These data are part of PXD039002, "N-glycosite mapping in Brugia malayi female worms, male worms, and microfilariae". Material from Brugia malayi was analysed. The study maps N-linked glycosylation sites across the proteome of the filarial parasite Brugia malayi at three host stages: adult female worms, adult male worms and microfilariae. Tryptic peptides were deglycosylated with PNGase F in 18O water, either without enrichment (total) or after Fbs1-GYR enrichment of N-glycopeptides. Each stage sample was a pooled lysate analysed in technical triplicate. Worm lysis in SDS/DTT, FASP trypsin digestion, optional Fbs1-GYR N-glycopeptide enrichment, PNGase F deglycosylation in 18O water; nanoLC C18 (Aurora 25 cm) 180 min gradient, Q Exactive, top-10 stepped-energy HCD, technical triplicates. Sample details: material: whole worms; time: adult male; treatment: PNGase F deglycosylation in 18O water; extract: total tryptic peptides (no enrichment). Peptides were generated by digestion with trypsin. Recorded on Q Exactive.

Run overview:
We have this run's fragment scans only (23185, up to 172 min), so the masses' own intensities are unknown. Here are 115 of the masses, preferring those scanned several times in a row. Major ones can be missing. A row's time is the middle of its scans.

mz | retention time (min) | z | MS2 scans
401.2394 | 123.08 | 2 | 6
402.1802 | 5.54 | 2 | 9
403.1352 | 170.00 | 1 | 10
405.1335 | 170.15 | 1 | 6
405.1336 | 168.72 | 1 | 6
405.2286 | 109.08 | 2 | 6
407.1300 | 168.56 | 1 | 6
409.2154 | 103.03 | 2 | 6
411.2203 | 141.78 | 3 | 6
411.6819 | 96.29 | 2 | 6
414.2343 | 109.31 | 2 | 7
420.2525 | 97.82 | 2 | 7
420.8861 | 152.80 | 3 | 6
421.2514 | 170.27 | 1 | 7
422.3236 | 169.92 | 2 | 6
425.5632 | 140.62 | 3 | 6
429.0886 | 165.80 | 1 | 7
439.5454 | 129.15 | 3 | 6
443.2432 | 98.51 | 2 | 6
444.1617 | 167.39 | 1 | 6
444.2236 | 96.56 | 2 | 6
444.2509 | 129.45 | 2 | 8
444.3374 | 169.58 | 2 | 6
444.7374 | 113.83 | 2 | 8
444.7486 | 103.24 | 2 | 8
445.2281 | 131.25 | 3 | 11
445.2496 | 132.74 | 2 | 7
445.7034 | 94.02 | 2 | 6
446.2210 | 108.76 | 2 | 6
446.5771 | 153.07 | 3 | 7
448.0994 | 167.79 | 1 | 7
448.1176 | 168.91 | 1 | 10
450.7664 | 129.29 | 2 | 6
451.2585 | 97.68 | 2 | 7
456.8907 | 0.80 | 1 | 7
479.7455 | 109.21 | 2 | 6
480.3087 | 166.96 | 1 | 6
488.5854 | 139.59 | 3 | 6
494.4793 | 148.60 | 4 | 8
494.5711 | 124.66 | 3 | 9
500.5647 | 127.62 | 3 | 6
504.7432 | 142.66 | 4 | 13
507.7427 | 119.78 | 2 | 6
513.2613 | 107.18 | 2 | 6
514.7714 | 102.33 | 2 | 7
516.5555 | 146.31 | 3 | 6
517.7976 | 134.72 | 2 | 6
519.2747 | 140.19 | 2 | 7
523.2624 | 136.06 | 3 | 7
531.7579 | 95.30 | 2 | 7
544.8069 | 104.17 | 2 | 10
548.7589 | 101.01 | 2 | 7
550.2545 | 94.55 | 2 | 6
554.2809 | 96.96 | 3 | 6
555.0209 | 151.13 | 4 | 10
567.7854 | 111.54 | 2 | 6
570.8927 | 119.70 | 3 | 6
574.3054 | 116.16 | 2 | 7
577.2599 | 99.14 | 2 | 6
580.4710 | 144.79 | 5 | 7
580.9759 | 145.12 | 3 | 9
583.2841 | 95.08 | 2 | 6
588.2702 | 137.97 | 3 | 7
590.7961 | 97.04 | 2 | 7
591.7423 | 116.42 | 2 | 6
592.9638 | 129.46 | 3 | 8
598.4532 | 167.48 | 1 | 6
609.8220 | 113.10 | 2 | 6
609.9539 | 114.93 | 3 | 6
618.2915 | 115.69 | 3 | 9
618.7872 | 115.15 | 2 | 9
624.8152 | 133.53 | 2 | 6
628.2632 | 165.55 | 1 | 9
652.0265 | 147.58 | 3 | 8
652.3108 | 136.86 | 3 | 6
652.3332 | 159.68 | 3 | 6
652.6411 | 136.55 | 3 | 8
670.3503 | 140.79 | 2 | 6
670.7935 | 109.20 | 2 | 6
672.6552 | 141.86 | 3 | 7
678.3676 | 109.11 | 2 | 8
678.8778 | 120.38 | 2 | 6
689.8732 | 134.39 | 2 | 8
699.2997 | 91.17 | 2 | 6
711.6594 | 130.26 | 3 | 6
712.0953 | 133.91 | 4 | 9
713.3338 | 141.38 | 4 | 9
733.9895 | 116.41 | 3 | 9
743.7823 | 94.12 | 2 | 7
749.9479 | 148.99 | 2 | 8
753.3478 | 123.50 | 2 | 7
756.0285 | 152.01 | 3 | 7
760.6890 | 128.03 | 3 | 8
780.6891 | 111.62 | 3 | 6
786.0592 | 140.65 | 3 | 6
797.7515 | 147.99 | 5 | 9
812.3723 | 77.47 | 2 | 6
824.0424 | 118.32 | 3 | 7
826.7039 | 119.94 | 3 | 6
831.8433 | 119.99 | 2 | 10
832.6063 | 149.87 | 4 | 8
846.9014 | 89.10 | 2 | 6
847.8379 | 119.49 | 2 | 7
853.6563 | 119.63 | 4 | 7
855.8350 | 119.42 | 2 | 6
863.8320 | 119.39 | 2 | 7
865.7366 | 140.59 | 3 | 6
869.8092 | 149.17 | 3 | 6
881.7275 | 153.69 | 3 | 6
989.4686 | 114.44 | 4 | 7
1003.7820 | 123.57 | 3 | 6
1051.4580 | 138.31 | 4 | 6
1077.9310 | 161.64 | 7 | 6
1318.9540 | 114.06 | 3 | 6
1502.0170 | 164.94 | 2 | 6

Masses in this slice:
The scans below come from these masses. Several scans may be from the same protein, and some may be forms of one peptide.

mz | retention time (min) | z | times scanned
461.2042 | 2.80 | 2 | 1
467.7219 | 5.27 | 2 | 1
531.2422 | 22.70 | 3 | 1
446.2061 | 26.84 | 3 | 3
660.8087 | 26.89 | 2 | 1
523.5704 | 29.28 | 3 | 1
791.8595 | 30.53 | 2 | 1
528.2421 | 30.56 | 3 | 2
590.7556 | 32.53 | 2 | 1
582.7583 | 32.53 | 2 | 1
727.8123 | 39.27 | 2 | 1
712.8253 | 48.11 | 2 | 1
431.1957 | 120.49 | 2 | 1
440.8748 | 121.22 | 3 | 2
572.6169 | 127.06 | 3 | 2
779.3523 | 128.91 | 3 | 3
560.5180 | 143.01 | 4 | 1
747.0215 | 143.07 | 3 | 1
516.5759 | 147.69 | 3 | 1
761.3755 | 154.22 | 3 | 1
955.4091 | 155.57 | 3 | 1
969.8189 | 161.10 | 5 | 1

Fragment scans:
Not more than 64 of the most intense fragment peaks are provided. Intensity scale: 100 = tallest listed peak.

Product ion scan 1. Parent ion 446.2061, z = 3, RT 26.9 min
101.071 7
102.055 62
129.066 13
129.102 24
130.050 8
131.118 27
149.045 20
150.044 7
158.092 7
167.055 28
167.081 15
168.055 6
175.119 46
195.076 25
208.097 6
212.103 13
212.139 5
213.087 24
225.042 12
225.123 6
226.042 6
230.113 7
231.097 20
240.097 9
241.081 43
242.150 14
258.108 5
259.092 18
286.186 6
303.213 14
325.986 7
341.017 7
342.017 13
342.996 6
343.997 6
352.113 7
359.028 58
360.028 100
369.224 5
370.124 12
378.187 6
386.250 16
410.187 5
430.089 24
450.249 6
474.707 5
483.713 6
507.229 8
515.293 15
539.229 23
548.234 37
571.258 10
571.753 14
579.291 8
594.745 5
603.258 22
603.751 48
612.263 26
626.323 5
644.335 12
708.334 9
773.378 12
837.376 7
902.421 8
Interpretation: IQEEEEEM(+15.99)KR
Certainty: confident
Protein: BMA-DPY-6 (Bma-dpy-6, A0A0J9Y2Q0)
Ions assigned: 101.071 = imm(Q), 102.055 = imm(E), 158.092 = y1-NH3, 175.119 = y1, 225.123 = b2-NH3, 242.150 = b2, 286.186 = y2-NH3, 303.213 = y2, 386.250 = y3-CH4SO, 410.187 = y6-H2O^2+, 450.249 = y3, 474.707 = y7-H2O^2+, 483.713 = y7^2+, 515.293 = y4-CH4SO, 539.229 = y8-H2O^2+, 548.234 = y8^2+, 579.291 = y4, 603.258 = y9-H2O^2+, 603.751 = y9-NH3^2+, 612.263 = y9^2+, 644.335 = y5-CH4SO, 708.334 = y5, 773.378 = y6-CH4SO, 837.376 = y6, 902.421 = y7-CH4SO

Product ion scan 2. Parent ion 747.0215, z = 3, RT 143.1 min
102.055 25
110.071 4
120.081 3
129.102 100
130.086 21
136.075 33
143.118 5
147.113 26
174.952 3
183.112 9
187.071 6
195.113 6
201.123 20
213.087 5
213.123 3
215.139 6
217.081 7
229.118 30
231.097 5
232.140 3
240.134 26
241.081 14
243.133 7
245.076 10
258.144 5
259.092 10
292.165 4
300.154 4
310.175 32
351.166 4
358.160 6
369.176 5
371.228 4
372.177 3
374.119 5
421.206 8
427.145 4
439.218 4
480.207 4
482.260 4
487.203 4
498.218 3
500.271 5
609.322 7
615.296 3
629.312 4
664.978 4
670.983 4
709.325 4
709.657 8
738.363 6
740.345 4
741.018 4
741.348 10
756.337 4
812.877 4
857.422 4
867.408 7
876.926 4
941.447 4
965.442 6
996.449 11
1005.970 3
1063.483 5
Interpretation: LDEEKLEEEKEEEGLEYK
Certainty: confident
Protein: BMA-DPY-6 (Bma-dpy-6, A0A0J9Y2Q0)
Ions assigned: 102.055 = imm(E), 129.102 = y1-H2O, 130.086 = y1-NH3, 136.075 = imm(Y), 147.113 = y1, 187.071 = int. EG, 201.123 = a2, 215.139 = int. LE-CO, 217.081 = int. DE-CO, 229.118 = b2, 231.097 = int. EE-CO, 240.134 = int. EK-H2O, 241.081 = int. EE-H2O, 243.133 = int. LE, 245.076 = int. DE, 258.144 = int. EK, 259.092 = int. EE, 292.165 = y2-H2O, 300.154 = int. EGL, 310.175 = y2, 358.160 = b3, 371.228 = int. EKL, 372.177 = int. LEE, 374.119 = int. DEE, 421.206 = y3-H2O, 439.218 = y3, 487.203 = b4, 500.271 = int. EEKL, 609.322 = y5, 615.296 = b5, 670.983 = y16^3+, 709.325 = y17^3+, 709.657 = y17^3+ 13C, 738.363 = y6, 741.018 = parent-H2O^3+, 741.348 = parent-NH3^3+, 756.337 = y12^2+, 812.877 = y13^2+, 857.422 = b7, 867.408 = y7, 876.926 = y14^2+, 941.447 = y15^2+, 965.442 = b16^2+, 996.449 = y8, 1005.970 = y16^2+, 1063.483 = y17^2+

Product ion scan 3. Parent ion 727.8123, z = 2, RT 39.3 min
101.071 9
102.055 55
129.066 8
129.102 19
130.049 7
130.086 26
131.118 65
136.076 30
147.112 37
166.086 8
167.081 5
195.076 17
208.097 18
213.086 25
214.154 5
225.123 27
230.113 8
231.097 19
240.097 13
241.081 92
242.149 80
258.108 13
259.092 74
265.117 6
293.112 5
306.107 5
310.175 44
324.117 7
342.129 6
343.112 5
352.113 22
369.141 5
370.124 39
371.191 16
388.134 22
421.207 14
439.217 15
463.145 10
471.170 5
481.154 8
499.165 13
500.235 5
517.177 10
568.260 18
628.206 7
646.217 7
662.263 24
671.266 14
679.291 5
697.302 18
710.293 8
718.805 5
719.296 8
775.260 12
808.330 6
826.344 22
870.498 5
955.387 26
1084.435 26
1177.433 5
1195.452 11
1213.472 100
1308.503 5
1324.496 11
Interpretation: IQEEEEEEEYK
Certainty: confident
Protein: BMA-DPY-6 (Bma-dpy-6, A0A0J9Y2Q0)
Ions assigned: 101.071 = imm(Q), 102.055 = imm(E), 129.102 = y1-H2O, 130.086 = y1-NH3, 136.076 = imm(Y), 147.112 = y1, 214.154 = a2, 225.123 = b2-NH3, 230.113 = int. QE-CO, 231.097 = int. EE-CO, 240.097 = int. QE-H2O, 241.081 = int. EE-H2O, 242.149 = b2, 258.108 = int. QE, 259.092 = int. EE, 265.117 = int. EY-CO, 293.112 = int. EY, 310.175 = y2, 370.124 = int. EEE-H2O, 371.191 = b3, 388.134 = int. EEE, 421.207 = y3-H2O, 439.217 = y3, 500.235 = b4, 517.177 = int. EEEE, 568.260 = y4, 662.263 = y10-H2O^2+, 671.266 = y10^2+, 679.291 = y5-H2O, 697.302 = y5, 718.805 = parent-H2O^2+, 719.296 = parent-NH3^2+, 808.330 = y6-H2O, 826.344 = y6, 955.387 = y7, 1084.435 = y8, 1195.452 = y9-H2O, 1213.472 = y9, 1308.503 = b10, 1324.496 = y10-NH3

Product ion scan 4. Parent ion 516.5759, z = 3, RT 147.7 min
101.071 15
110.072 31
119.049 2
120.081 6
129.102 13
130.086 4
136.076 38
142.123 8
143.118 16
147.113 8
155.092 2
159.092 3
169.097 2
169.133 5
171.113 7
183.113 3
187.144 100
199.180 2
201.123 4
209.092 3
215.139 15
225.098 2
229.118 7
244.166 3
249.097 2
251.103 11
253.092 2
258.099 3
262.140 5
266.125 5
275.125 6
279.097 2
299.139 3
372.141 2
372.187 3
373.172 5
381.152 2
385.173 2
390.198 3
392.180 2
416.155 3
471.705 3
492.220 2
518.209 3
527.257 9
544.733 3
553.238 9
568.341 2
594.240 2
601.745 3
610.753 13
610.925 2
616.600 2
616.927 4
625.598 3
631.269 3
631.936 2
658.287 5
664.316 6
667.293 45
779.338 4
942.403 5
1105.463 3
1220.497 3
Interpretation: TIIDYYDHHQDK
Certainty: confident
Protein: Alpha-galactosidase (bma-gana-1, A0A0K0JI77)
Ions assigned: 101.071 = imm(Q), 110.072 = imm(H), 129.102 = y1-H2O, 130.086 = y1-NH3, 136.076 = imm(Y), 147.113 = y1, 187.144 = a2, 201.123 = int. ID-CO, 215.139 = b2, 225.098 = int. DH-CO, 229.118 = int. ID, 251.103 = int. DY-CO, 253.092 = int. DH, 262.140 = y2, 266.125 = int. HQ, 275.125 = int. HH, 279.097 = int. DY, 372.187 = y3-H2O, 373.172 = y3-NH3, 381.152 = int. HQD, 390.198 = y3, 392.180 = int. IDY, 416.155 = int. YDH, 471.705 = y7^2+, 518.209 = int. DHHQ, 527.257 = y4, 553.238 = y8^2+, 601.745 = y9-H2O^2+, 610.753 = y9^2+, 658.287 = y10-H2O^2+, 664.316 = y5, 667.293 = y10^2+, 779.338 = y6, 942.403 = y7, 1105.463 = y8, 1220.497 = y9

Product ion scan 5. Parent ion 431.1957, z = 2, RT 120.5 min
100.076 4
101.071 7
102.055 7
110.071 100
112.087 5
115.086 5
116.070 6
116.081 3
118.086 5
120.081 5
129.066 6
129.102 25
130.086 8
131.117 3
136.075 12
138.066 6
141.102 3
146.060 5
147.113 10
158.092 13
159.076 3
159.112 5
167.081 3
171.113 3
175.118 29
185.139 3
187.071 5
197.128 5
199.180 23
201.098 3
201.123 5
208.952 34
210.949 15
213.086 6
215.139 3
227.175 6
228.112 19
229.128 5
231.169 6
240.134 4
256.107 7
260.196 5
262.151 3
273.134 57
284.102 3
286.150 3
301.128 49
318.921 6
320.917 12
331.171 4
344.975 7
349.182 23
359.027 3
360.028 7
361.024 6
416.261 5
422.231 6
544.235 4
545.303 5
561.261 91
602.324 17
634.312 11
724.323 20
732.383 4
Interpretation: HYPDSSR
Certainty: confident
Protein: Thrombospondin type 1 domain containing protein (Bm7870, A0A4E9EZP8)
Ions assigned: 110.071 = imm(H), 112.087 = imm(R-NH3), 136.075 = imm(Y), 158.092 = y1-NH3, 175.118 = y1, 213.086 = int. PD, 262.151 = y2, 273.134 = a2, 301.128 = b2, 331.171 = y3-H2O, 349.182 = y3, 544.235 = y5-NH3, 561.261 = y5, 724.323 = y6

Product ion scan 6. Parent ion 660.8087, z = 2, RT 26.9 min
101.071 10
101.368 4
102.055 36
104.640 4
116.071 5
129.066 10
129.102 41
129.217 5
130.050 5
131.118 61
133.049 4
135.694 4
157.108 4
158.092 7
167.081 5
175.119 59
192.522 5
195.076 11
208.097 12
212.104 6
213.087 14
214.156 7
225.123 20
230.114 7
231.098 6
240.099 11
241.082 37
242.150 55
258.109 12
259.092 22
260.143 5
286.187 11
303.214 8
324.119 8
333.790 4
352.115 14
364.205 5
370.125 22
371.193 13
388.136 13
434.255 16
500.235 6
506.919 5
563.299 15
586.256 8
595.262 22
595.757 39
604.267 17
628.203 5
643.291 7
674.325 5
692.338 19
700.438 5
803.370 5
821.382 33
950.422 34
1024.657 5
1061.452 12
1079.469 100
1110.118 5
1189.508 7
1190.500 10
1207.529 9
Compared with scan 1, the neutral mass is about 15.99 Da lighter. Recurring here: scan 1's b2, y1 and y2. Shifted by that mass, divided by the ion's charge: scan 1's y3 to 434.255, y4 to 563.299, y5 to 692.338, y6 to 821.382, y9^2+ to 604.267.
Interpretation: IQEEEEEMKR
Certainty: confident
Protein: BMA-DPY-6 (Bma-dpy-6, A0A0J9Y2Q0)
Ions assigned: 101.071 = imm(Q), 102.055 = imm(E), 157.108 = y1-H2O, 158.092 = y1-NH3, 175.119 = y1, 214.156 = a2, 225.123 = b2-NH3, 230.114 = int. QE-CO, 231.098 = int. EE-CO, 240.099 = int. QE-H2O, 241.082 = int. EE-H2O, 242.150 = b2, 258.109 = int. QE, 259.092 = int. EE, 260.143 = int. MK, 286.187 = y2-NH3, 303.214 = y2, 370.125 = int. EEE-H2O, 371.193 = b3, 388.136 = int. EEE, 434.255 = y3, 500.235 = b4, 563.299 = y4, 595.262 = y9-H2O^2+, 595.757 = y9-NH3^2+, 604.267 = y9^2+, 674.325 = y5-H2O, 692.338 = y5, 803.370 = y6-H2O, 821.382 = y6, 950.422 = y7, 1061.452 = y8-H2O, 1079.469 = y8, 1189.508 = y9-H2O, 1190.500 = y9-NH3, 1207.529 = y9

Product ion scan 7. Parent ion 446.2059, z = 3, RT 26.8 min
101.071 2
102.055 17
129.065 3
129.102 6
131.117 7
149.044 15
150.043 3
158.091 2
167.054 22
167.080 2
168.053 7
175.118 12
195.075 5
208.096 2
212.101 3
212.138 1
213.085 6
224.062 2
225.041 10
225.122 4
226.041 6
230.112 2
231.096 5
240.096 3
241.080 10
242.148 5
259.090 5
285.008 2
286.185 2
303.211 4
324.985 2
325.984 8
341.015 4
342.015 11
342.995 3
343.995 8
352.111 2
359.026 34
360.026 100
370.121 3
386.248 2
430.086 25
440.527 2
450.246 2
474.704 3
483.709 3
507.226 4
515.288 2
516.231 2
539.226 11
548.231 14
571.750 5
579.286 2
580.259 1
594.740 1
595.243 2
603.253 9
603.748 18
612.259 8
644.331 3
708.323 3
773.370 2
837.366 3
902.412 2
Same precursor as scan 1 and at about the same time. The peaks in common include that scan's y2, y3, y4, y5, y6, y7^2+, y8^2+ and y9^2+.
Interpretation: IQEEEEEM(+15.99)KR
Certainty: confident
Protein: BMA-DPY-6 (Bma-dpy-6, A0A0J9Y2Q0)
Ions assigned: 101.071 = imm(Q), 102.055 = imm(E), 158.091 = y1-NH3, 175.118 = y1, 225.122 = b2-NH3, 242.148 = b2, 286.185 = y2-NH3, 303.211 = y2, 386.248 = y3-CH4SO, 440.527 = parent-NH3^3+, 450.246 = y3, 474.704 = y7-H2O^2+, 483.709 = y7^2+, 515.288 = y4-CH4SO, 516.231 = y8-CH4SO^2+, 539.226 = y8-H2O^2+, 548.231 = y8^2+, 579.286 = y4, 580.259 = y9-CH4SO^2+, 603.253 = y9-H2O^2+, 603.748 = y9-NH3^2+, 612.259 = y9^2+, 644.331 = y5-CH4SO, 708.323 = y5, 773.370 = y6-CH4SO, 837.366 = y6, 902.412 = y7-CH4SO

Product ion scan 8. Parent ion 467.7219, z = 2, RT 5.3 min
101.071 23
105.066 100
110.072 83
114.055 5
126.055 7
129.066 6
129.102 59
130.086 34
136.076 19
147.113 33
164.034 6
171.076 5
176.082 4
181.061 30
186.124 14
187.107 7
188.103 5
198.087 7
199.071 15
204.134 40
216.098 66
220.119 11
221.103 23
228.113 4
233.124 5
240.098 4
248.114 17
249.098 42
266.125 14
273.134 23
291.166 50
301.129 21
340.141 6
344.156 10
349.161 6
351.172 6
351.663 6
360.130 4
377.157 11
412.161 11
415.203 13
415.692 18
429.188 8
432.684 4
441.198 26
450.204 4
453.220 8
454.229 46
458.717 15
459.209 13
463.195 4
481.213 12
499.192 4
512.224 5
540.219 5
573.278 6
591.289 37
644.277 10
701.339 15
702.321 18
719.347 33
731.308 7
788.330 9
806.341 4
Interpretation: SQQHYSGK
Certainty: confident
Protein: Thrombospondin type 1 domain containing protein (Bm7870, A0A4E9EZP8)
Ions assigned: 101.071 = imm(Q), 110.072 = imm(H), 129.102 = y1-H2O, 130.086 = y1-NH3, 136.076 = imm(Y), 147.113 = y1, 186.124 = y2-H2O, 187.107 = y2-NH3, 188.103 = a2, 198.087 = b2-H2O, 199.071 = b2-NH3, 204.134 = y2, 216.098 = b2, 266.125 = int. QH, 273.134 = int. HY-CO, 291.166 = y3, 301.129 = int. HY, 344.156 = b3, 351.172 = y6-H2O^2+, 351.663 = y6-NH3^2+, 415.203 = y7-H2O^2+, 415.692 = y7-NH3^2+, 429.188 = int. QHY, 453.220 = a4, 454.229 = y4, 458.717 = parent-H2O^2+, 459.209 = parent-NH3^2+, 481.213 = b4, 573.278 = y5-H2O, 591.289 = y5, 644.277 = b5, 701.339 = y6-H2O, 702.321 = y6-NH3, 719.347 = y6, 731.308 = b6, 788.330 = b7

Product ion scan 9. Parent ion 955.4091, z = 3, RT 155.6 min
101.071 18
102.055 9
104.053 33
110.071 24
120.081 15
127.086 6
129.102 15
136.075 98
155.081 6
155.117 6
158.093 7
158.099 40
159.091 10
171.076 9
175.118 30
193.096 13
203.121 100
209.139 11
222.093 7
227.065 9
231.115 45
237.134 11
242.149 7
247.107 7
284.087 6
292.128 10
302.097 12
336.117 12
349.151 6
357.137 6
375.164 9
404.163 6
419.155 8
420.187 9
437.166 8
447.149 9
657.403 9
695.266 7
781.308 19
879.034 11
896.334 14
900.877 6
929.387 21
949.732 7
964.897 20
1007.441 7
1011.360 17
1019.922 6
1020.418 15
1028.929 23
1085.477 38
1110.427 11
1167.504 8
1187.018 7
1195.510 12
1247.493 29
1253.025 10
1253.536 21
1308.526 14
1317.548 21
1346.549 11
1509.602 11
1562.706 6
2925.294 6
Interpretation: MVEDGYLQAGYQYVHVDDC(+57.02)WMER
Certainty: confident
Protein: Alpha-galactosidase (bma-gana-1, A0A0K0JI77)
Ions assigned: 101.071 = imm(Q), 102.055 = imm(E), 104.053 = imm(M), 110.071 = imm(H), 136.075 = imm(Y), 158.093 = y1-NH3, 159.091 = imm(W), 175.118 = y1, 203.121 = a2, 209.139 = int. VH-CO, 231.115 = b2, 237.134 = int. VH, 242.149 = int. LQ, 284.087 = int. EDG-H2O, 292.128 = int. YQ, 302.097 = int. EDG, 336.117 = int. DGY, 349.151 = int. GYQ, 420.187 = int. QAGY, 695.266 = b6, 781.308 = y5, 896.334 = y6, 900.877 = y13^2+, 929.387 = y14^2+, 949.732 = parent-NH3^3+, 964.897 = y15^2+, 1007.441 = b9, 1011.360 = y7, 1019.922 = y16-H2O^2+, 1020.418 = y16-NH3^2+, 1028.929 = y16^2+, 1085.477 = y17^2+, 1110.427 = y8, 1187.018 = y19-NH3^2+, 1195.510 = y19^2+, 1247.493 = y9, 1253.025 = y20^2+, 1253.536 = y20^2+ 13C, 1308.526 = y21-H2O^2+, 1317.548 = y21^2+, 1346.549 = y10, 1509.602 = y11

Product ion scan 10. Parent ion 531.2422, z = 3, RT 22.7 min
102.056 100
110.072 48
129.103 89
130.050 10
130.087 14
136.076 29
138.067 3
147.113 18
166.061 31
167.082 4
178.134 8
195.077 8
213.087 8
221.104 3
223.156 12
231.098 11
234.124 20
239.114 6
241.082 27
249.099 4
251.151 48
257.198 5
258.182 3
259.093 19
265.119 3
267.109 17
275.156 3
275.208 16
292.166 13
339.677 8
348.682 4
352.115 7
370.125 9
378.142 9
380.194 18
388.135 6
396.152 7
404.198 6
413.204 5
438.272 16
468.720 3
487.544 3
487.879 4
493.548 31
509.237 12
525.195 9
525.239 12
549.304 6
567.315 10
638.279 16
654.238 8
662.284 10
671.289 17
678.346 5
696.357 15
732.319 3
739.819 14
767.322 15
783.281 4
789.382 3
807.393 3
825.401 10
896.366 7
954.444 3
Interpretation: IHEEEEEEEYKK
Certainty: confident
Protein: BMA-DPY-6 (Bma-dpy-6, A0A0J9Y2Q0)
Ions assigned: 102.056 = imm(E), 110.072 = imm(H), 129.103 = y1-H2O, 130.087 = y1-NH3, 136.076 = imm(Y), 147.113 = y1, 223.156 = a2, 231.098 = int. EE-CO, 239.114 = int. HE-CO, 241.082 = int. EE-H2O, 249.099 = int. HE-H2O, 251.151 = b2, 257.198 = y2-H2O, 258.182 = y2-NH3, 259.093 = int. EE, 267.109 = int. HE, 275.156 = y4-H2O^2+, 275.208 = y2, 292.166 = int. YK, 339.677 = y5-H2O^2+, 348.682 = y5^2+, 370.125 = int. EEE-H2O, 378.142 = int. HEE-H2O, 380.194 = b3, 388.135 = int. EEE, 396.152 = int. HEE, 404.198 = y6-H2O^2+, 413.204 = y6^2+, 438.272 = y3, 468.720 = y7-H2O^2+, 493.548 = y11^3+, 509.237 = b4, 525.195 = int. HEEE, 525.239 = parent-H2O^3+, 549.304 = y4-H2O, 567.315 = y4, 638.279 = b5, 662.284 = y10-H2O^2+, 671.289 = y10^2+, 678.346 = y5-H2O, 696.357 = y5, 739.819 = y11^2+, 767.322 = b6, 807.393 = y6-H2O, 825.401 = y6, 896.366 = b7, 954.444 = y7

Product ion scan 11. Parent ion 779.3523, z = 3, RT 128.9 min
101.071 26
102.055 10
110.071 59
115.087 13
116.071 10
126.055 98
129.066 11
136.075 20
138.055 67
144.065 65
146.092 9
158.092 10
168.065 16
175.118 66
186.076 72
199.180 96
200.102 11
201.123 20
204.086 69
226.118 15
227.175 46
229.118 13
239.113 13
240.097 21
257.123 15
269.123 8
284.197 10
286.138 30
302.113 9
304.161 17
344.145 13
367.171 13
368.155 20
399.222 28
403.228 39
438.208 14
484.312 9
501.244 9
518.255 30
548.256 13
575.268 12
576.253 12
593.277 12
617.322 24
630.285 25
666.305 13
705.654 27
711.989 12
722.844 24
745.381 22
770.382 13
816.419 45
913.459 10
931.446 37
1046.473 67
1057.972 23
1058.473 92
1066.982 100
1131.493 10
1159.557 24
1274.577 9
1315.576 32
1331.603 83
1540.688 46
Interpretation: QQQAHPQPSGSELDEYYR and O-linked sugar of composition HexNAc1 (+203.079 Da), position not fixed by the fragments
Certainty: fairly confident
Protein: Thrombospondin type 1 domain containing protein (Bm7870, A0A4E9EZP8)
Ions assigned: 101.071 = a1, 102.055 = imm(E), 110.071 = imm(H), 136.075 = imm(Y), 138.055 = HexNAc fragment, 144.065 = HexNAc fragment, 158.092 = y1-NH3, 168.065 = HexNAc-2H2O, 175.118 = y1, 186.076 = HexNAc-H2O, 200.102 = int. QA, 201.123 = int. LD-CO, 204.086 = HexNAc, 226.118 = int. PQ, 229.118 = int. LD, 239.113 = b2-H2O, 240.097 = b2-NH3, 257.123 = b2, 367.171 = b3-H2O, 368.155 = b3-NH3, 438.208 = b4-H2O, 501.244 = y3, 575.268 = b5-H2O, 576.253 = b5-NH3, 593.277 = b5, 630.285 = y4, 1066.982 = Y0^2+, 1131.493 = y9, 1315.576 = y11, 1540.688 = y13

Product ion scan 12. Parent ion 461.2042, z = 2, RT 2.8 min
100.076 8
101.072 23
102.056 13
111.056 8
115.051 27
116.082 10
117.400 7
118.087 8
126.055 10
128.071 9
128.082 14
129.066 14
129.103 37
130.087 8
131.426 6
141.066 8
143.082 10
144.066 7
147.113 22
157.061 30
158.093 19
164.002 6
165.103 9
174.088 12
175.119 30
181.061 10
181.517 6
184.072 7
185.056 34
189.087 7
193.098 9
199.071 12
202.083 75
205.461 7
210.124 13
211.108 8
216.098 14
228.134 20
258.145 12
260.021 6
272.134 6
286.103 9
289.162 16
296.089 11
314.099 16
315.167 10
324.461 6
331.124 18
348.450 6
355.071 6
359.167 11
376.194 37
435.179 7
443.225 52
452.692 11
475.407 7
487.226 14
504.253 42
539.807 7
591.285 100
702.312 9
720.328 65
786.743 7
Interpretation: SNESQSNR
Certainty: confident
Protein: Golgi apparatus membrane protein TVP23 homolog (Bm2571, A0A0H5S708)
Ions assigned: 101.072 = imm(Q), 102.056 = imm(E), 158.093 = y1-NH3, 174.088 = a2, 175.119 = y1, 184.072 = b2-H2O, 185.056 = b2-NH3, 202.083 = b2, 216.098 = int. SQ, 272.134 = y2-NH3, 289.162 = y2, 314.099 = b3-NH3, 331.124 = b3, 359.167 = y3-NH3, 376.194 = y3, 452.692 = parent-NH3^2+, 487.226 = y4-NH3, 504.253 = y4, 591.285 = y5, 702.312 = y6-H2O, 720.328 = y6

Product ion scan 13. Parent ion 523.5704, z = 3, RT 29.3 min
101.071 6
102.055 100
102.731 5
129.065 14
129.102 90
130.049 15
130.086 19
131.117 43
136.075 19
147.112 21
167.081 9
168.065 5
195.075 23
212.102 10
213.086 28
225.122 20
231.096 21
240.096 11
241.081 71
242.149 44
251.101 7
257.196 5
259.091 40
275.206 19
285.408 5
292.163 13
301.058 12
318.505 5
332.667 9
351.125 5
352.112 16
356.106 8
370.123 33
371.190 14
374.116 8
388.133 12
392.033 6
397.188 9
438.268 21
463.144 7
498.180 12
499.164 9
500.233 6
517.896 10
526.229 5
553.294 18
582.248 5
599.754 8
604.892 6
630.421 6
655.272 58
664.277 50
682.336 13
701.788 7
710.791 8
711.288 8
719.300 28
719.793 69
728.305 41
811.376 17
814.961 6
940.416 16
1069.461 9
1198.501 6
Interpretation: IQEEEEEDEYKK
Certainty: confident
Protein: a variant or close relative of BMA-DPY-6 (Bma-dpy-6, A0A0J9Y2Q0)
Ions assigned: 101.071 = imm(Q), 102.055 = imm(E), 129.102 = y1-H2O, 130.086 = y1-NH3, 136.075 = imm(Y), 147.112 = y1, 225.122 = b2-NH3, 231.096 = int. EE-CO, 241.081 = int. EE-H2O, 242.149 = b2, 257.196 = y2-H2O, 259.091 = int. EE, 275.206 = y2, 292.163 = int. YK, 332.667 = y5-H2O^2+, 356.106 = int. EED-H2O, 370.123 = int. EEE-H2O, 371.190 = b3, 374.116 = int. EED, 388.133 = int. EEE, 397.188 = y6-H2O^2+, 438.268 = y3, 500.233 = b4, 517.896 = parent-NH3^3+, 526.229 = y8-H2O^2+, 599.754 = y9^2+, 655.272 = y10-H2O^2+, 664.277 = y10^2+, 682.336 = y5, 719.300 = y11-H2O^2+, 719.793 = y11-NH3^2+, 728.305 = y11^2+, 811.376 = y6, 940.416 = y7, 1069.461 = y8, 1198.501 = y9

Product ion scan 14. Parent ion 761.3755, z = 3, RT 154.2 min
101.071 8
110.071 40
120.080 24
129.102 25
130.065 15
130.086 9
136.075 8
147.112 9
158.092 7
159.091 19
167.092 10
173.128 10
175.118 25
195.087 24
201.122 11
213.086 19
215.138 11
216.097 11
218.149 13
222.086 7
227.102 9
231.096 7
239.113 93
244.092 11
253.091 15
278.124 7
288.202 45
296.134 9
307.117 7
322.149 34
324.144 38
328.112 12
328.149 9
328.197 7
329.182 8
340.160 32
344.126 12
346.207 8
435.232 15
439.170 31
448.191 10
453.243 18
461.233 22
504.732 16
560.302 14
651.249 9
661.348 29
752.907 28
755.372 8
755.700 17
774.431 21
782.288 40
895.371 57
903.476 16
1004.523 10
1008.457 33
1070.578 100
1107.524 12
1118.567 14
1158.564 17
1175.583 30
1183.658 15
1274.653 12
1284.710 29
Interpretation: WHDPDMIIVGNTELTVDQAK
Certainty: confident
Protein: Alpha-galactosidase (bma-gana-1, A0A0K0JI77)
Ions assigned: 101.071 = imm(Q), 110.071 = imm(H), 129.102 = y1-H2O, 130.086 = y1-NH3, 147.112 = y1, 159.091 = imm(W), 201.122 = y2-NH3, 213.086 = int. DP, 215.138 = int. LT, 216.097 = int. NT, 218.149 = y2, 231.096 = int. TE, 244.092 = int. DQ, 253.091 = int. HD, 324.144 = b2, 328.112 = int. DPD, 328.197 = y3-H2O, 329.182 = y3-NH3, 344.126 = int. PDM, 346.207 = y3, 439.170 = b3, 448.191 = b7^2+, 461.233 = y4, 504.732 = b8^2+, 560.302 = y5, 651.249 = b5, 661.348 = y6, 755.372 = parent-H2O^3+, 755.700 = parent-NH3^3+, 774.431 = y7, 782.288 = b6, 895.371 = b7, 903.476 = y8, 1004.523 = y9, 1008.457 = b8, 1107.524 = b9, 1118.567 = y10, 1158.564 = y11-NH3, 1175.583 = y11, 1274.653 = y12

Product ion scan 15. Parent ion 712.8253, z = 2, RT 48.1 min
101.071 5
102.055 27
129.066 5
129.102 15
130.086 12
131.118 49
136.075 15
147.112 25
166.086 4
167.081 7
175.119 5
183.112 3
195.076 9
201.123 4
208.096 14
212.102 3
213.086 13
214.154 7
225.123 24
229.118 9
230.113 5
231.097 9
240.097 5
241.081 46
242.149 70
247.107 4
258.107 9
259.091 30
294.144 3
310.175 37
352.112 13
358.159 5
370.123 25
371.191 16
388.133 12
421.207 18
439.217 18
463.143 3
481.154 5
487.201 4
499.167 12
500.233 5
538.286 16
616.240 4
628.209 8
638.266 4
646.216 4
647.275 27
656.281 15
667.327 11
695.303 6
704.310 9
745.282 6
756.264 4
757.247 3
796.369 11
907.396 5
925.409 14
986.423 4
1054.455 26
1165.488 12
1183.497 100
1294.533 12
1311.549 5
Interpretation: IQEEEEEVEYK
Certainty: confident
Protein: BMA-DPY-6 (Bma-dpy-6, A0A0J9Y2Q0)
Ions assigned: 101.071 = imm(Q), 102.055 = imm(E), 129.102 = y1-H2O, 130.086 = y1-NH3, 136.075 = imm(Y), 147.112 = y1, 201.123 = int. EV-CO, 214.154 = a2, 225.123 = b2-NH3, 229.118 = int. EV, 230.113 = int. QE-CO, 231.097 = int. EE-CO, 240.097 = int. QE-H2O, 241.081 = int. EE-H2O, 242.149 = b2, 258.107 = int. QE, 259.091 = int. EE, 310.175 = y2, 358.159 = int. EEV, 370.123 = int. EEE-H2O, 371.191 = b3, 388.133 = int. EEE, 421.207 = y3-H2O, 439.217 = y3, 487.201 = int. EEEV, 500.233 = b4, 538.286 = y4, 647.275 = y10-H2O^2+, 656.281 = y10^2+, 667.327 = y5, 704.310 = parent-NH3^2+, 796.369 = y6, 907.396 = y7-H2O, 925.409 = y7, 986.423 = b8, 1054.455 = y8, 1165.488 = y9-H2O, 1183.497 = y9, 1294.533 = y10-NH3, 1311.549 = y10

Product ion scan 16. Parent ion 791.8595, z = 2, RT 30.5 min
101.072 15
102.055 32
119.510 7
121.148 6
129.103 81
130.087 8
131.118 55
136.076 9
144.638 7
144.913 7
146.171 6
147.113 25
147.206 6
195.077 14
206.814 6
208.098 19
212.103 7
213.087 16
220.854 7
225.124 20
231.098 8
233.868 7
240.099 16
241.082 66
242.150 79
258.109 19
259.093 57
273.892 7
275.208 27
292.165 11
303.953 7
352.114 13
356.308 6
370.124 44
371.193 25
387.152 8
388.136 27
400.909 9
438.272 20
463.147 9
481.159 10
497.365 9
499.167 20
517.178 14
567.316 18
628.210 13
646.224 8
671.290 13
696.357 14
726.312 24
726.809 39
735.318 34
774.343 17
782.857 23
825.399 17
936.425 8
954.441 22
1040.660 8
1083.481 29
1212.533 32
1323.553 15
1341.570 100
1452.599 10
Against scan 3, this peptide measures about 128.09 Da heavier. Recurring here: scan 3's b2, b3 and y1. Shifted by that mass: that scan's y2 to 438.272 (y3 here), y3 to 567.316 (y4 here), y4 to 696.357 (y5 here), y5 to 825.399 (y6 here), y6 to 954.441 (y7 here).
Interpretation: IQEEEEEEEYKK
Certainty: confident
Protein: BMA-DPY-6 (Bma-dpy-6, A0A0J9Y2Q0)
Ions assigned: 101.072 = imm(Q), 102.055 = imm(E), 129.103 = y1-H2O, 130.087 = y1-NH3, 136.076 = imm(Y), 147.113 = y1, 225.124 = b2-NH3, 231.098 = int. EE-CO, 240.099 = int. QE-H2O, 241.082 = int. EE-H2O, 242.150 = b2, 258.109 = int. QE, 259.093 = int. EE, 275.208 = y2, 292.165 = int. YK, 370.124 = int. EEE-H2O, 371.193 = b3, 387.152 = int. QEE, 388.136 = int. EEE, 438.272 = y3, 517.178 = int. EEEE, 567.316 = y4, 671.290 = y10^2+, 696.357 = y5, 726.312 = y11-H2O^2+, 726.809 = y11-NH3^2+, 735.318 = y11^2+, 782.857 = parent-H2O^2+, 825.399 = y6, 936.425 = y7-H2O, 954.441 = y7, 1083.481 = y8, 1212.533 = y9, 1323.553 = y10-H2O, 1341.570 = y10, 1452.599 = y11-NH3

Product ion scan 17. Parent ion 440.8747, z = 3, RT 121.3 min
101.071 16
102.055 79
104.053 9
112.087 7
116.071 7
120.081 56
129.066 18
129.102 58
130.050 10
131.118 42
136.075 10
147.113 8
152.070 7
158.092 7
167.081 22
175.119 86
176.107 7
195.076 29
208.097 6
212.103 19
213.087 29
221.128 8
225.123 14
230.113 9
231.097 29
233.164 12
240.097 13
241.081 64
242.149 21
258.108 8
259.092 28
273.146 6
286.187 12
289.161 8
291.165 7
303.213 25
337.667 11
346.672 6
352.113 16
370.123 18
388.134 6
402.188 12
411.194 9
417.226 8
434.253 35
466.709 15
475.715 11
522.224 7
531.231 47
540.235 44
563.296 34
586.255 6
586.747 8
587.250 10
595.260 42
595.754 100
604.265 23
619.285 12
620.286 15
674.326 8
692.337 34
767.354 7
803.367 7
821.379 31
The same neutral mass as scan 6, in a different charge state, but 94 min later. Recurring here: that scan's b2, y1, y2, y3, y4, y5, y6 and y9^2+.
Interpretation: IQEEEEEMKR
Certainty: confident
Protein: BMA-DPY-6 (Bma-dpy-6, A0A0J9Y2Q0)
Ions assigned: 101.071 = imm(Q), 102.055 = imm(E), 104.053 = imm(M), 112.087 = imm(R-NH3), 158.092 = y1-NH3, 175.119 = y1, 225.123 = b2-NH3, 230.113 = int. QE-CO, 231.097 = int. EE-CO, 240.097 = int. QE-H2O, 241.081 = int. EE-H2O, 242.149 = b2, 258.108 = int. QE, 259.092 = int. EE, 273.146 = y4-H2O^2+, 286.187 = y2-NH3, 303.213 = y2, 337.667 = y5-H2O^2+, 346.672 = y5^2+, 370.123 = int. EEE-H2O, 388.134 = int. EEE, 402.188 = y6-H2O^2+, 411.194 = y6^2+, 417.226 = y3-NH3, 434.253 = y3, 466.709 = y7-H2O^2+, 475.715 = y7^2+, 531.231 = y8-H2O^2+, 540.235 = y8^2+, 563.296 = y4, 595.260 = y9-H2O^2+, 595.754 = y9-NH3^2+, 604.265 = y9^2+, 674.326 = y5-H2O, 692.337 = y5, 803.367 = y6-H2O, 821.379 = y6

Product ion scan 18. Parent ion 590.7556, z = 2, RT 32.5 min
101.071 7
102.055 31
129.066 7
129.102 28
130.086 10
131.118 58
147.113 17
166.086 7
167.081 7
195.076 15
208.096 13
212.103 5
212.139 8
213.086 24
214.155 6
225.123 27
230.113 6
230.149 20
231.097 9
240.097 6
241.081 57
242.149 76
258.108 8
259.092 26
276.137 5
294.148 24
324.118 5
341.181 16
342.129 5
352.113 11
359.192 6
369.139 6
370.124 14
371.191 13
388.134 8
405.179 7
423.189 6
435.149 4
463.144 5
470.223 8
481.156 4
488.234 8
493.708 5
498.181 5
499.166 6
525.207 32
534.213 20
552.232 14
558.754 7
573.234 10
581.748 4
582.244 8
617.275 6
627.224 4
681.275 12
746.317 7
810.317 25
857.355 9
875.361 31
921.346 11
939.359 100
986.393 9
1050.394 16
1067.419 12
Compared with scan 7, the neutral mass is about 156.10 Da lighter. Shared peaks include that scan's b2. Shifted by that mass: scan 7's y2 to 147.113 (y1 here), y3 to 294.148 (y2 here), y4 to 423.189 (y3 here), y5 to 552.232 (y4 here), y6 to 681.275 (y5 here).
Interpretation: IQEEEEEM(+15.99)K
Certainty: confident
Protein: BMA-DPY-6 (Bma-dpy-6, A0A0J9Y2Q0)
Ions assigned: 101.071 = imm(Q), 102.055 = imm(E), 129.102 = y1-H2O, 130.086 = y1-NH3, 147.113 = y1, 214.155 = a2, 225.123 = b2-NH3, 230.113 = int. QE-CO, 230.149 = y2-CH4SO, 231.097 = int. EE-CO, 240.097 = int. QE-H2O, 241.081 = int. EE-H2O, 242.149 = b2, 258.108 = int. QE, 259.092 = int. EE, 276.137 = y2-H2O, 294.148 = y2, 359.192 = y3-CH4SO, 370.124 = int. EEE-H2O, 371.191 = b3, 388.134 = int. EEE, 405.179 = y3-H2O, 423.189 = y3, 488.234 = y4-CH4SO, 525.207 = y8-H2O^2+, 534.213 = y8^2+, 552.232 = y4, 558.754 = parent-CH4SO^2+, 581.748 = parent-H2O^2+, 582.244 = parent-NH3^2+, 617.275 = y5-CH4SO, 681.275 = y5, 746.317 = y6-CH4SO, 810.317 = y6, 875.361 = y7-CH4SO, 921.346 = y7-H2O, 939.359 = y7, 1050.394 = y8-NH3, 1067.419 = y8

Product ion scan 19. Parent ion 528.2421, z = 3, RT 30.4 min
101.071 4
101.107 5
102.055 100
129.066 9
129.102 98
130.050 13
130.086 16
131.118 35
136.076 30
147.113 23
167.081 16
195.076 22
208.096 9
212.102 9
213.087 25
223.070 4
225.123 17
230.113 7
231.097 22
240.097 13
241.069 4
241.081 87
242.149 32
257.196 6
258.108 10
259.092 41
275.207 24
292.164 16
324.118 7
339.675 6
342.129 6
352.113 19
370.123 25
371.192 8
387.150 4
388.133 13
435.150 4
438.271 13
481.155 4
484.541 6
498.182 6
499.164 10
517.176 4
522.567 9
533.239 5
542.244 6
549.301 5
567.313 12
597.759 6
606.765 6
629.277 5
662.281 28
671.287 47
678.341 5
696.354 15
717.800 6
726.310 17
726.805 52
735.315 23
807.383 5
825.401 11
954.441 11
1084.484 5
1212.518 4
Same neutral mass as scan 16, in a different charge state and at about the same time. Recurring here: that scan's y3, y4, y5, y6, y7, y9, y10^2+ and y11^2+.
Interpretation: IQEEEEEEEYKK
Certainty: confident
Protein: BMA-DPY-6 (Bma-dpy-6, A0A0J9Y2Q0)
Ions assigned: 101.071 = imm(Q), 101.107 = imm(K), 102.055 = imm(E), 129.102 = y1-H2O, 130.086 = y1-NH3, 136.076 = imm(Y), 147.113 = y1, 225.123 = b2-NH3, 242.149 = b2, 257.196 = y2-H2O, 275.207 = y2, 339.675 = y5-H2O^2+, 370.123 = int. EEE-H2O, 371.192 = b3, 387.150 = int. QEE, 388.133 = int. EEE, 438.271 = y3, 517.176 = int. EEEE, 522.567 = parent-NH3^3+, 533.239 = y8-H2O^2+, 542.244 = y8^2+, 549.301 = y4-H2O, 567.313 = y4, 597.759 = y9-H2O^2+, 606.765 = y9^2+, 629.277 = b5, 662.281 = y10-H2O^2+, 671.287 = y10^2+, 678.341 = y5-H2O, 696.354 = y5, 726.310 = y11-H2O^2+, 726.805 = y11-NH3^2+, 735.315 = y11^2+, 807.383 = y6-H2O, 825.401 = y6, 954.441 = y7, 1212.518 = y9

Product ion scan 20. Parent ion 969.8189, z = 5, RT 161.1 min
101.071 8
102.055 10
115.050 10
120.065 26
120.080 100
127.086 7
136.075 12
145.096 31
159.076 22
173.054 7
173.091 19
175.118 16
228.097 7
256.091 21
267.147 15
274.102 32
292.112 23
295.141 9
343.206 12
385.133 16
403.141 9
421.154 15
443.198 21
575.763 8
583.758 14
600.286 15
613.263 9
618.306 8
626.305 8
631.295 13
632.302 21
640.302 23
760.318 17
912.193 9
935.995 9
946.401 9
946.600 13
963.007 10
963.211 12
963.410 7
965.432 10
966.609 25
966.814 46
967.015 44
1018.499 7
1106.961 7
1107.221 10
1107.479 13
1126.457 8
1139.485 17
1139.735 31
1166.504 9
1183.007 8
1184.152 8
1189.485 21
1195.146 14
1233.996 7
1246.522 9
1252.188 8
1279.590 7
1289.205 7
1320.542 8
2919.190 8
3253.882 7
Interpretation: unidentified

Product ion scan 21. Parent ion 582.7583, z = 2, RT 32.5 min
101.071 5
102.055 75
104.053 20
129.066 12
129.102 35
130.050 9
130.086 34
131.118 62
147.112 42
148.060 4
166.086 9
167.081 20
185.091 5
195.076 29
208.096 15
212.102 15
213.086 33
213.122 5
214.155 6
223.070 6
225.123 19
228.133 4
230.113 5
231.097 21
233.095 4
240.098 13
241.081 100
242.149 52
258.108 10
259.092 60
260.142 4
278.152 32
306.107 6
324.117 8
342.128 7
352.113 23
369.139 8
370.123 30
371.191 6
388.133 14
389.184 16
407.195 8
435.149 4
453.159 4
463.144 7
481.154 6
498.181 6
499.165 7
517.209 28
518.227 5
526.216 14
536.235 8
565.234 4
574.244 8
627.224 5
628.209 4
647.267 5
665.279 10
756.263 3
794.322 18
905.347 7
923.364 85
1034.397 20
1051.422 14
Compared with scan 18, the neutral mass is about 15.99 Da lighter. Recurring here: scan 18's b2, b3 and y1. Moved by the same mass: scan 18's y2 to 278.152, y3 to 407.195, y4 to 536.235, y5 to 665.279, y6 to 794.322.
Interpretation: IQEEEEEMK
Certainty: confident
Protein: BMA-DPY-6 (Bma-dpy-6, A0A0J9Y2Q0)
Ions assigned: 101.071 = imm(Q), 102.055 = imm(E), 104.053 = imm(M), 129.102 = y1-H2O, 130.086 = y1-NH3, 147.112 = y1, 214.155 = a2, 225.123 = b2-NH3, 242.149 = b2, 260.142 = y2-H2O, 278.152 = y2, 370.123 = int. EEE-H2O, 371.191 = b3, 388.133 = int. EEE, 389.184 = y3-H2O, 407.195 = y3, 517.209 = y8-H2O^2+, 518.227 = y4-H2O, 526.216 = y8^2+, 536.235 = y4, 574.244 = parent-NH3^2+, 647.267 = y5-H2O, 665.279 = y5, 794.322 = y6, 905.347 = y7-H2O, 923.364 = y7, 1034.397 = y8-NH3, 1051.422 = y8

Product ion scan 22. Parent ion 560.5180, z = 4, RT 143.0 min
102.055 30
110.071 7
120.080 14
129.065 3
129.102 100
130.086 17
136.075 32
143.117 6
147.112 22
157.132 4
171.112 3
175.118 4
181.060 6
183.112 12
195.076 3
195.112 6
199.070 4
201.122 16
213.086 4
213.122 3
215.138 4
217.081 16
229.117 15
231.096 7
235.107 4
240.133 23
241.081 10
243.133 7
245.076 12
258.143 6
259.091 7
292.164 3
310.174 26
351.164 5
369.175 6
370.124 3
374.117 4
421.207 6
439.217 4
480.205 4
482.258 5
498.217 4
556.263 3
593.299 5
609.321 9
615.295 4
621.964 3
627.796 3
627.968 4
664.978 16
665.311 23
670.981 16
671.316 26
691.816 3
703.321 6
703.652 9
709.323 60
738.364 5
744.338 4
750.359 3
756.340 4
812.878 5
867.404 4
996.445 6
Same neutral mass as scan 2, at another charge and at about the same time. Shared peaks include that scan's y5, y6, y7, y8, y12^2+, y13^2+, y16^3+ and y17^3+.
Interpretation: LDEEKLEEEKEEEGLEYK
Certainty: confident
Protein: BMA-DPY-6 (Bma-dpy-6, A0A0J9Y2Q0)
Ions assigned: 102.055 = imm(E), 129.102 = y1-H2O, 130.086 = y1-NH3, 136.075 = imm(Y), 147.112 = y1, 201.122 = a2, 229.117 = b2, 292.164 = y2-H2O, 310.174 = y2, 374.117 = int. DEE, 421.207 = y3-H2O, 439.217 = y3, 556.263 = parent-NH3^4+, 609.321 = y5, 615.295 = b5, 627.968 = y15^3+, 670.981 = y16^3+, 671.316 = y16^3+ 13C, 691.816 = y11^2+, 709.323 = y17^3+, 738.364 = y6, 756.340 = y12^2+, 812.878 = y13^2+, 867.404 = y7, 996.445 = y8

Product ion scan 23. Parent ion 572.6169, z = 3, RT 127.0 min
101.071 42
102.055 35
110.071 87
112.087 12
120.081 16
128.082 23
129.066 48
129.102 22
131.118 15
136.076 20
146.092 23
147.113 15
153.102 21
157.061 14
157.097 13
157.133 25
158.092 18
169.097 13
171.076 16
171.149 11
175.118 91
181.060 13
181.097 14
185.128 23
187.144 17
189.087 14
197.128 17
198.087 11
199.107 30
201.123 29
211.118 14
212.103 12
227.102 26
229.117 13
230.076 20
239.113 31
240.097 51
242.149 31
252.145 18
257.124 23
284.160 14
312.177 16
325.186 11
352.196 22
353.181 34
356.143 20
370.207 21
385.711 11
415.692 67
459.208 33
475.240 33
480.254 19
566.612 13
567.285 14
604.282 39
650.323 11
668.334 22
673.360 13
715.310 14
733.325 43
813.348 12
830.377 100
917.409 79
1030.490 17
Interpretation: QQLQSTISPEEYHR
Certainty: confident
Protein: Thrombospondin type 1 domain containing protein (Bm7870, A0A4E9EZP8)
Ions assigned: 101.071 = a1, 102.055 = imm(E), 110.071 = imm(H), 112.087 = imm(R-NH3), 136.076 = imm(Y), 158.092 = y1-NH3, 171.076 = int. ST-H2O, 175.118 = y1, 189.087 = int. ST, 199.107 = int. PE-CO, 201.123 = int. IS, 227.102 = int. PE, 239.113 = b2-H2O, 240.097 = b2-NH3, 242.149 = int. QL, 257.124 = b2, 312.177 = y2, 352.196 = b3-H2O, 353.181 = b3-NH3, 356.143 = int. PEE, 370.207 = b3, 415.692 = y6^2+, 459.208 = y7^2+, 475.240 = y3, 480.254 = b4-H2O, 566.612 = parent-H2O^3+, 567.285 = b5-H2O, 604.282 = y4, 668.334 = b6-H2O, 715.310 = y5-H2O, 733.325 = y5, 813.348 = y6-NH3, 830.377 = y6, 917.409 = y7, 1030.490 = y8

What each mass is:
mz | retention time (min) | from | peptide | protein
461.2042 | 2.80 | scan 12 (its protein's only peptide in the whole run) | SNESQSNR | Golgi apparatus membrane protein TVP23 homolog (A0A0H5S708) (rests on one peptide)
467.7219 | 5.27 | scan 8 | SQQHYSGK | Thrombospondin type 1 domain containing protein (A0A4E9EZP8)
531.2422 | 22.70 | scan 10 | IHEEEEEEEYKK | Bma-dpy-6
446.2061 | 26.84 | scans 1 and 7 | IQEEEEEM(+15.99)KR | Bma-dpy-6
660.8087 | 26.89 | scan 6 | IQEEEEEMKR | Bma-dpy-6
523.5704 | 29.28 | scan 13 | IQEEEEEDEYKK | a variant or close relative of Bma-dpy-6
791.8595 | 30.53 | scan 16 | IQEEEEEEEYKK | Bma-dpy-6
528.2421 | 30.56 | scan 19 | IQEEEEEEEYKK | Bma-dpy-6
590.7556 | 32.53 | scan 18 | IQEEEEEM(+15.99)K | Bma-dpy-6
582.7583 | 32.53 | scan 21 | IQEEEEEMK | Bma-dpy-6
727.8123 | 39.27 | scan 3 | IQEEEEEEEYK | Bma-dpy-6
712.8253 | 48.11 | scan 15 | IQEEEEEVEYK | Bma-dpy-6
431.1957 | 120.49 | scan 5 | HYPDSSR | Thrombospondin type 1 domain containing protein (A0A4E9EZP8)
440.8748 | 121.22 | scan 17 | IQEEEEEMKR | Bma-dpy-6
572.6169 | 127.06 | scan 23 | QQLQSTISPEEYHR | Thrombospondin type 1 domain containing protein (A0A4E9EZP8)
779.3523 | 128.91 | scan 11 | QQQAHPQPSGSELDEYYR plus O-linked sugar of composition HexNAc1 (+203.079 Da), site not determined | Thrombospondin type 1 domain containing protein (A0A4E9EZP8)
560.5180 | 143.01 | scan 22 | LDEEKLEEEKEEEGLEYK | Bma-dpy-6
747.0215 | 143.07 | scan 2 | LDEEKLEEEKEEEGLEYK | Bma-dpy-6
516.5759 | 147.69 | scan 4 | TIIDYYDHHQDK | bma-gana-1
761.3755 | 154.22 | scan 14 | WHDPDMIIVGNTELTVDQAK | bma-gana-1
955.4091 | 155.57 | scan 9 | MVEDGYLQAGYQYVHVDDC(+57.02)WMER | bma-gana-1
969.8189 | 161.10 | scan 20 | unknown | -

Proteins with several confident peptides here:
- Scans 1, 2, 3, 6, 7, 10, 13, 15, 16, 17, 18, 19, 21 and 22: 8 peptides of BMA-DPY-6 (Bma-dpy-6, A0A0J9Y2Q0) or of its close relatives.
- Scans 4, 9 and 14: 3 peptides of Alpha-galactosidase (bma-gana-1, A0A0K0JI77). These scans cover residues 63-85, 228-239 and 249-268 of its 412 residues.
- Scans 5, 8, 11 and 23: 4 peptides of Thrombospondin type 1 domain containing protein (Bm7870, A0A4E9EZP8). These scans cover residues 699-716, 883-896, 1011-1018 and 1028-1034 of its 1112 residues.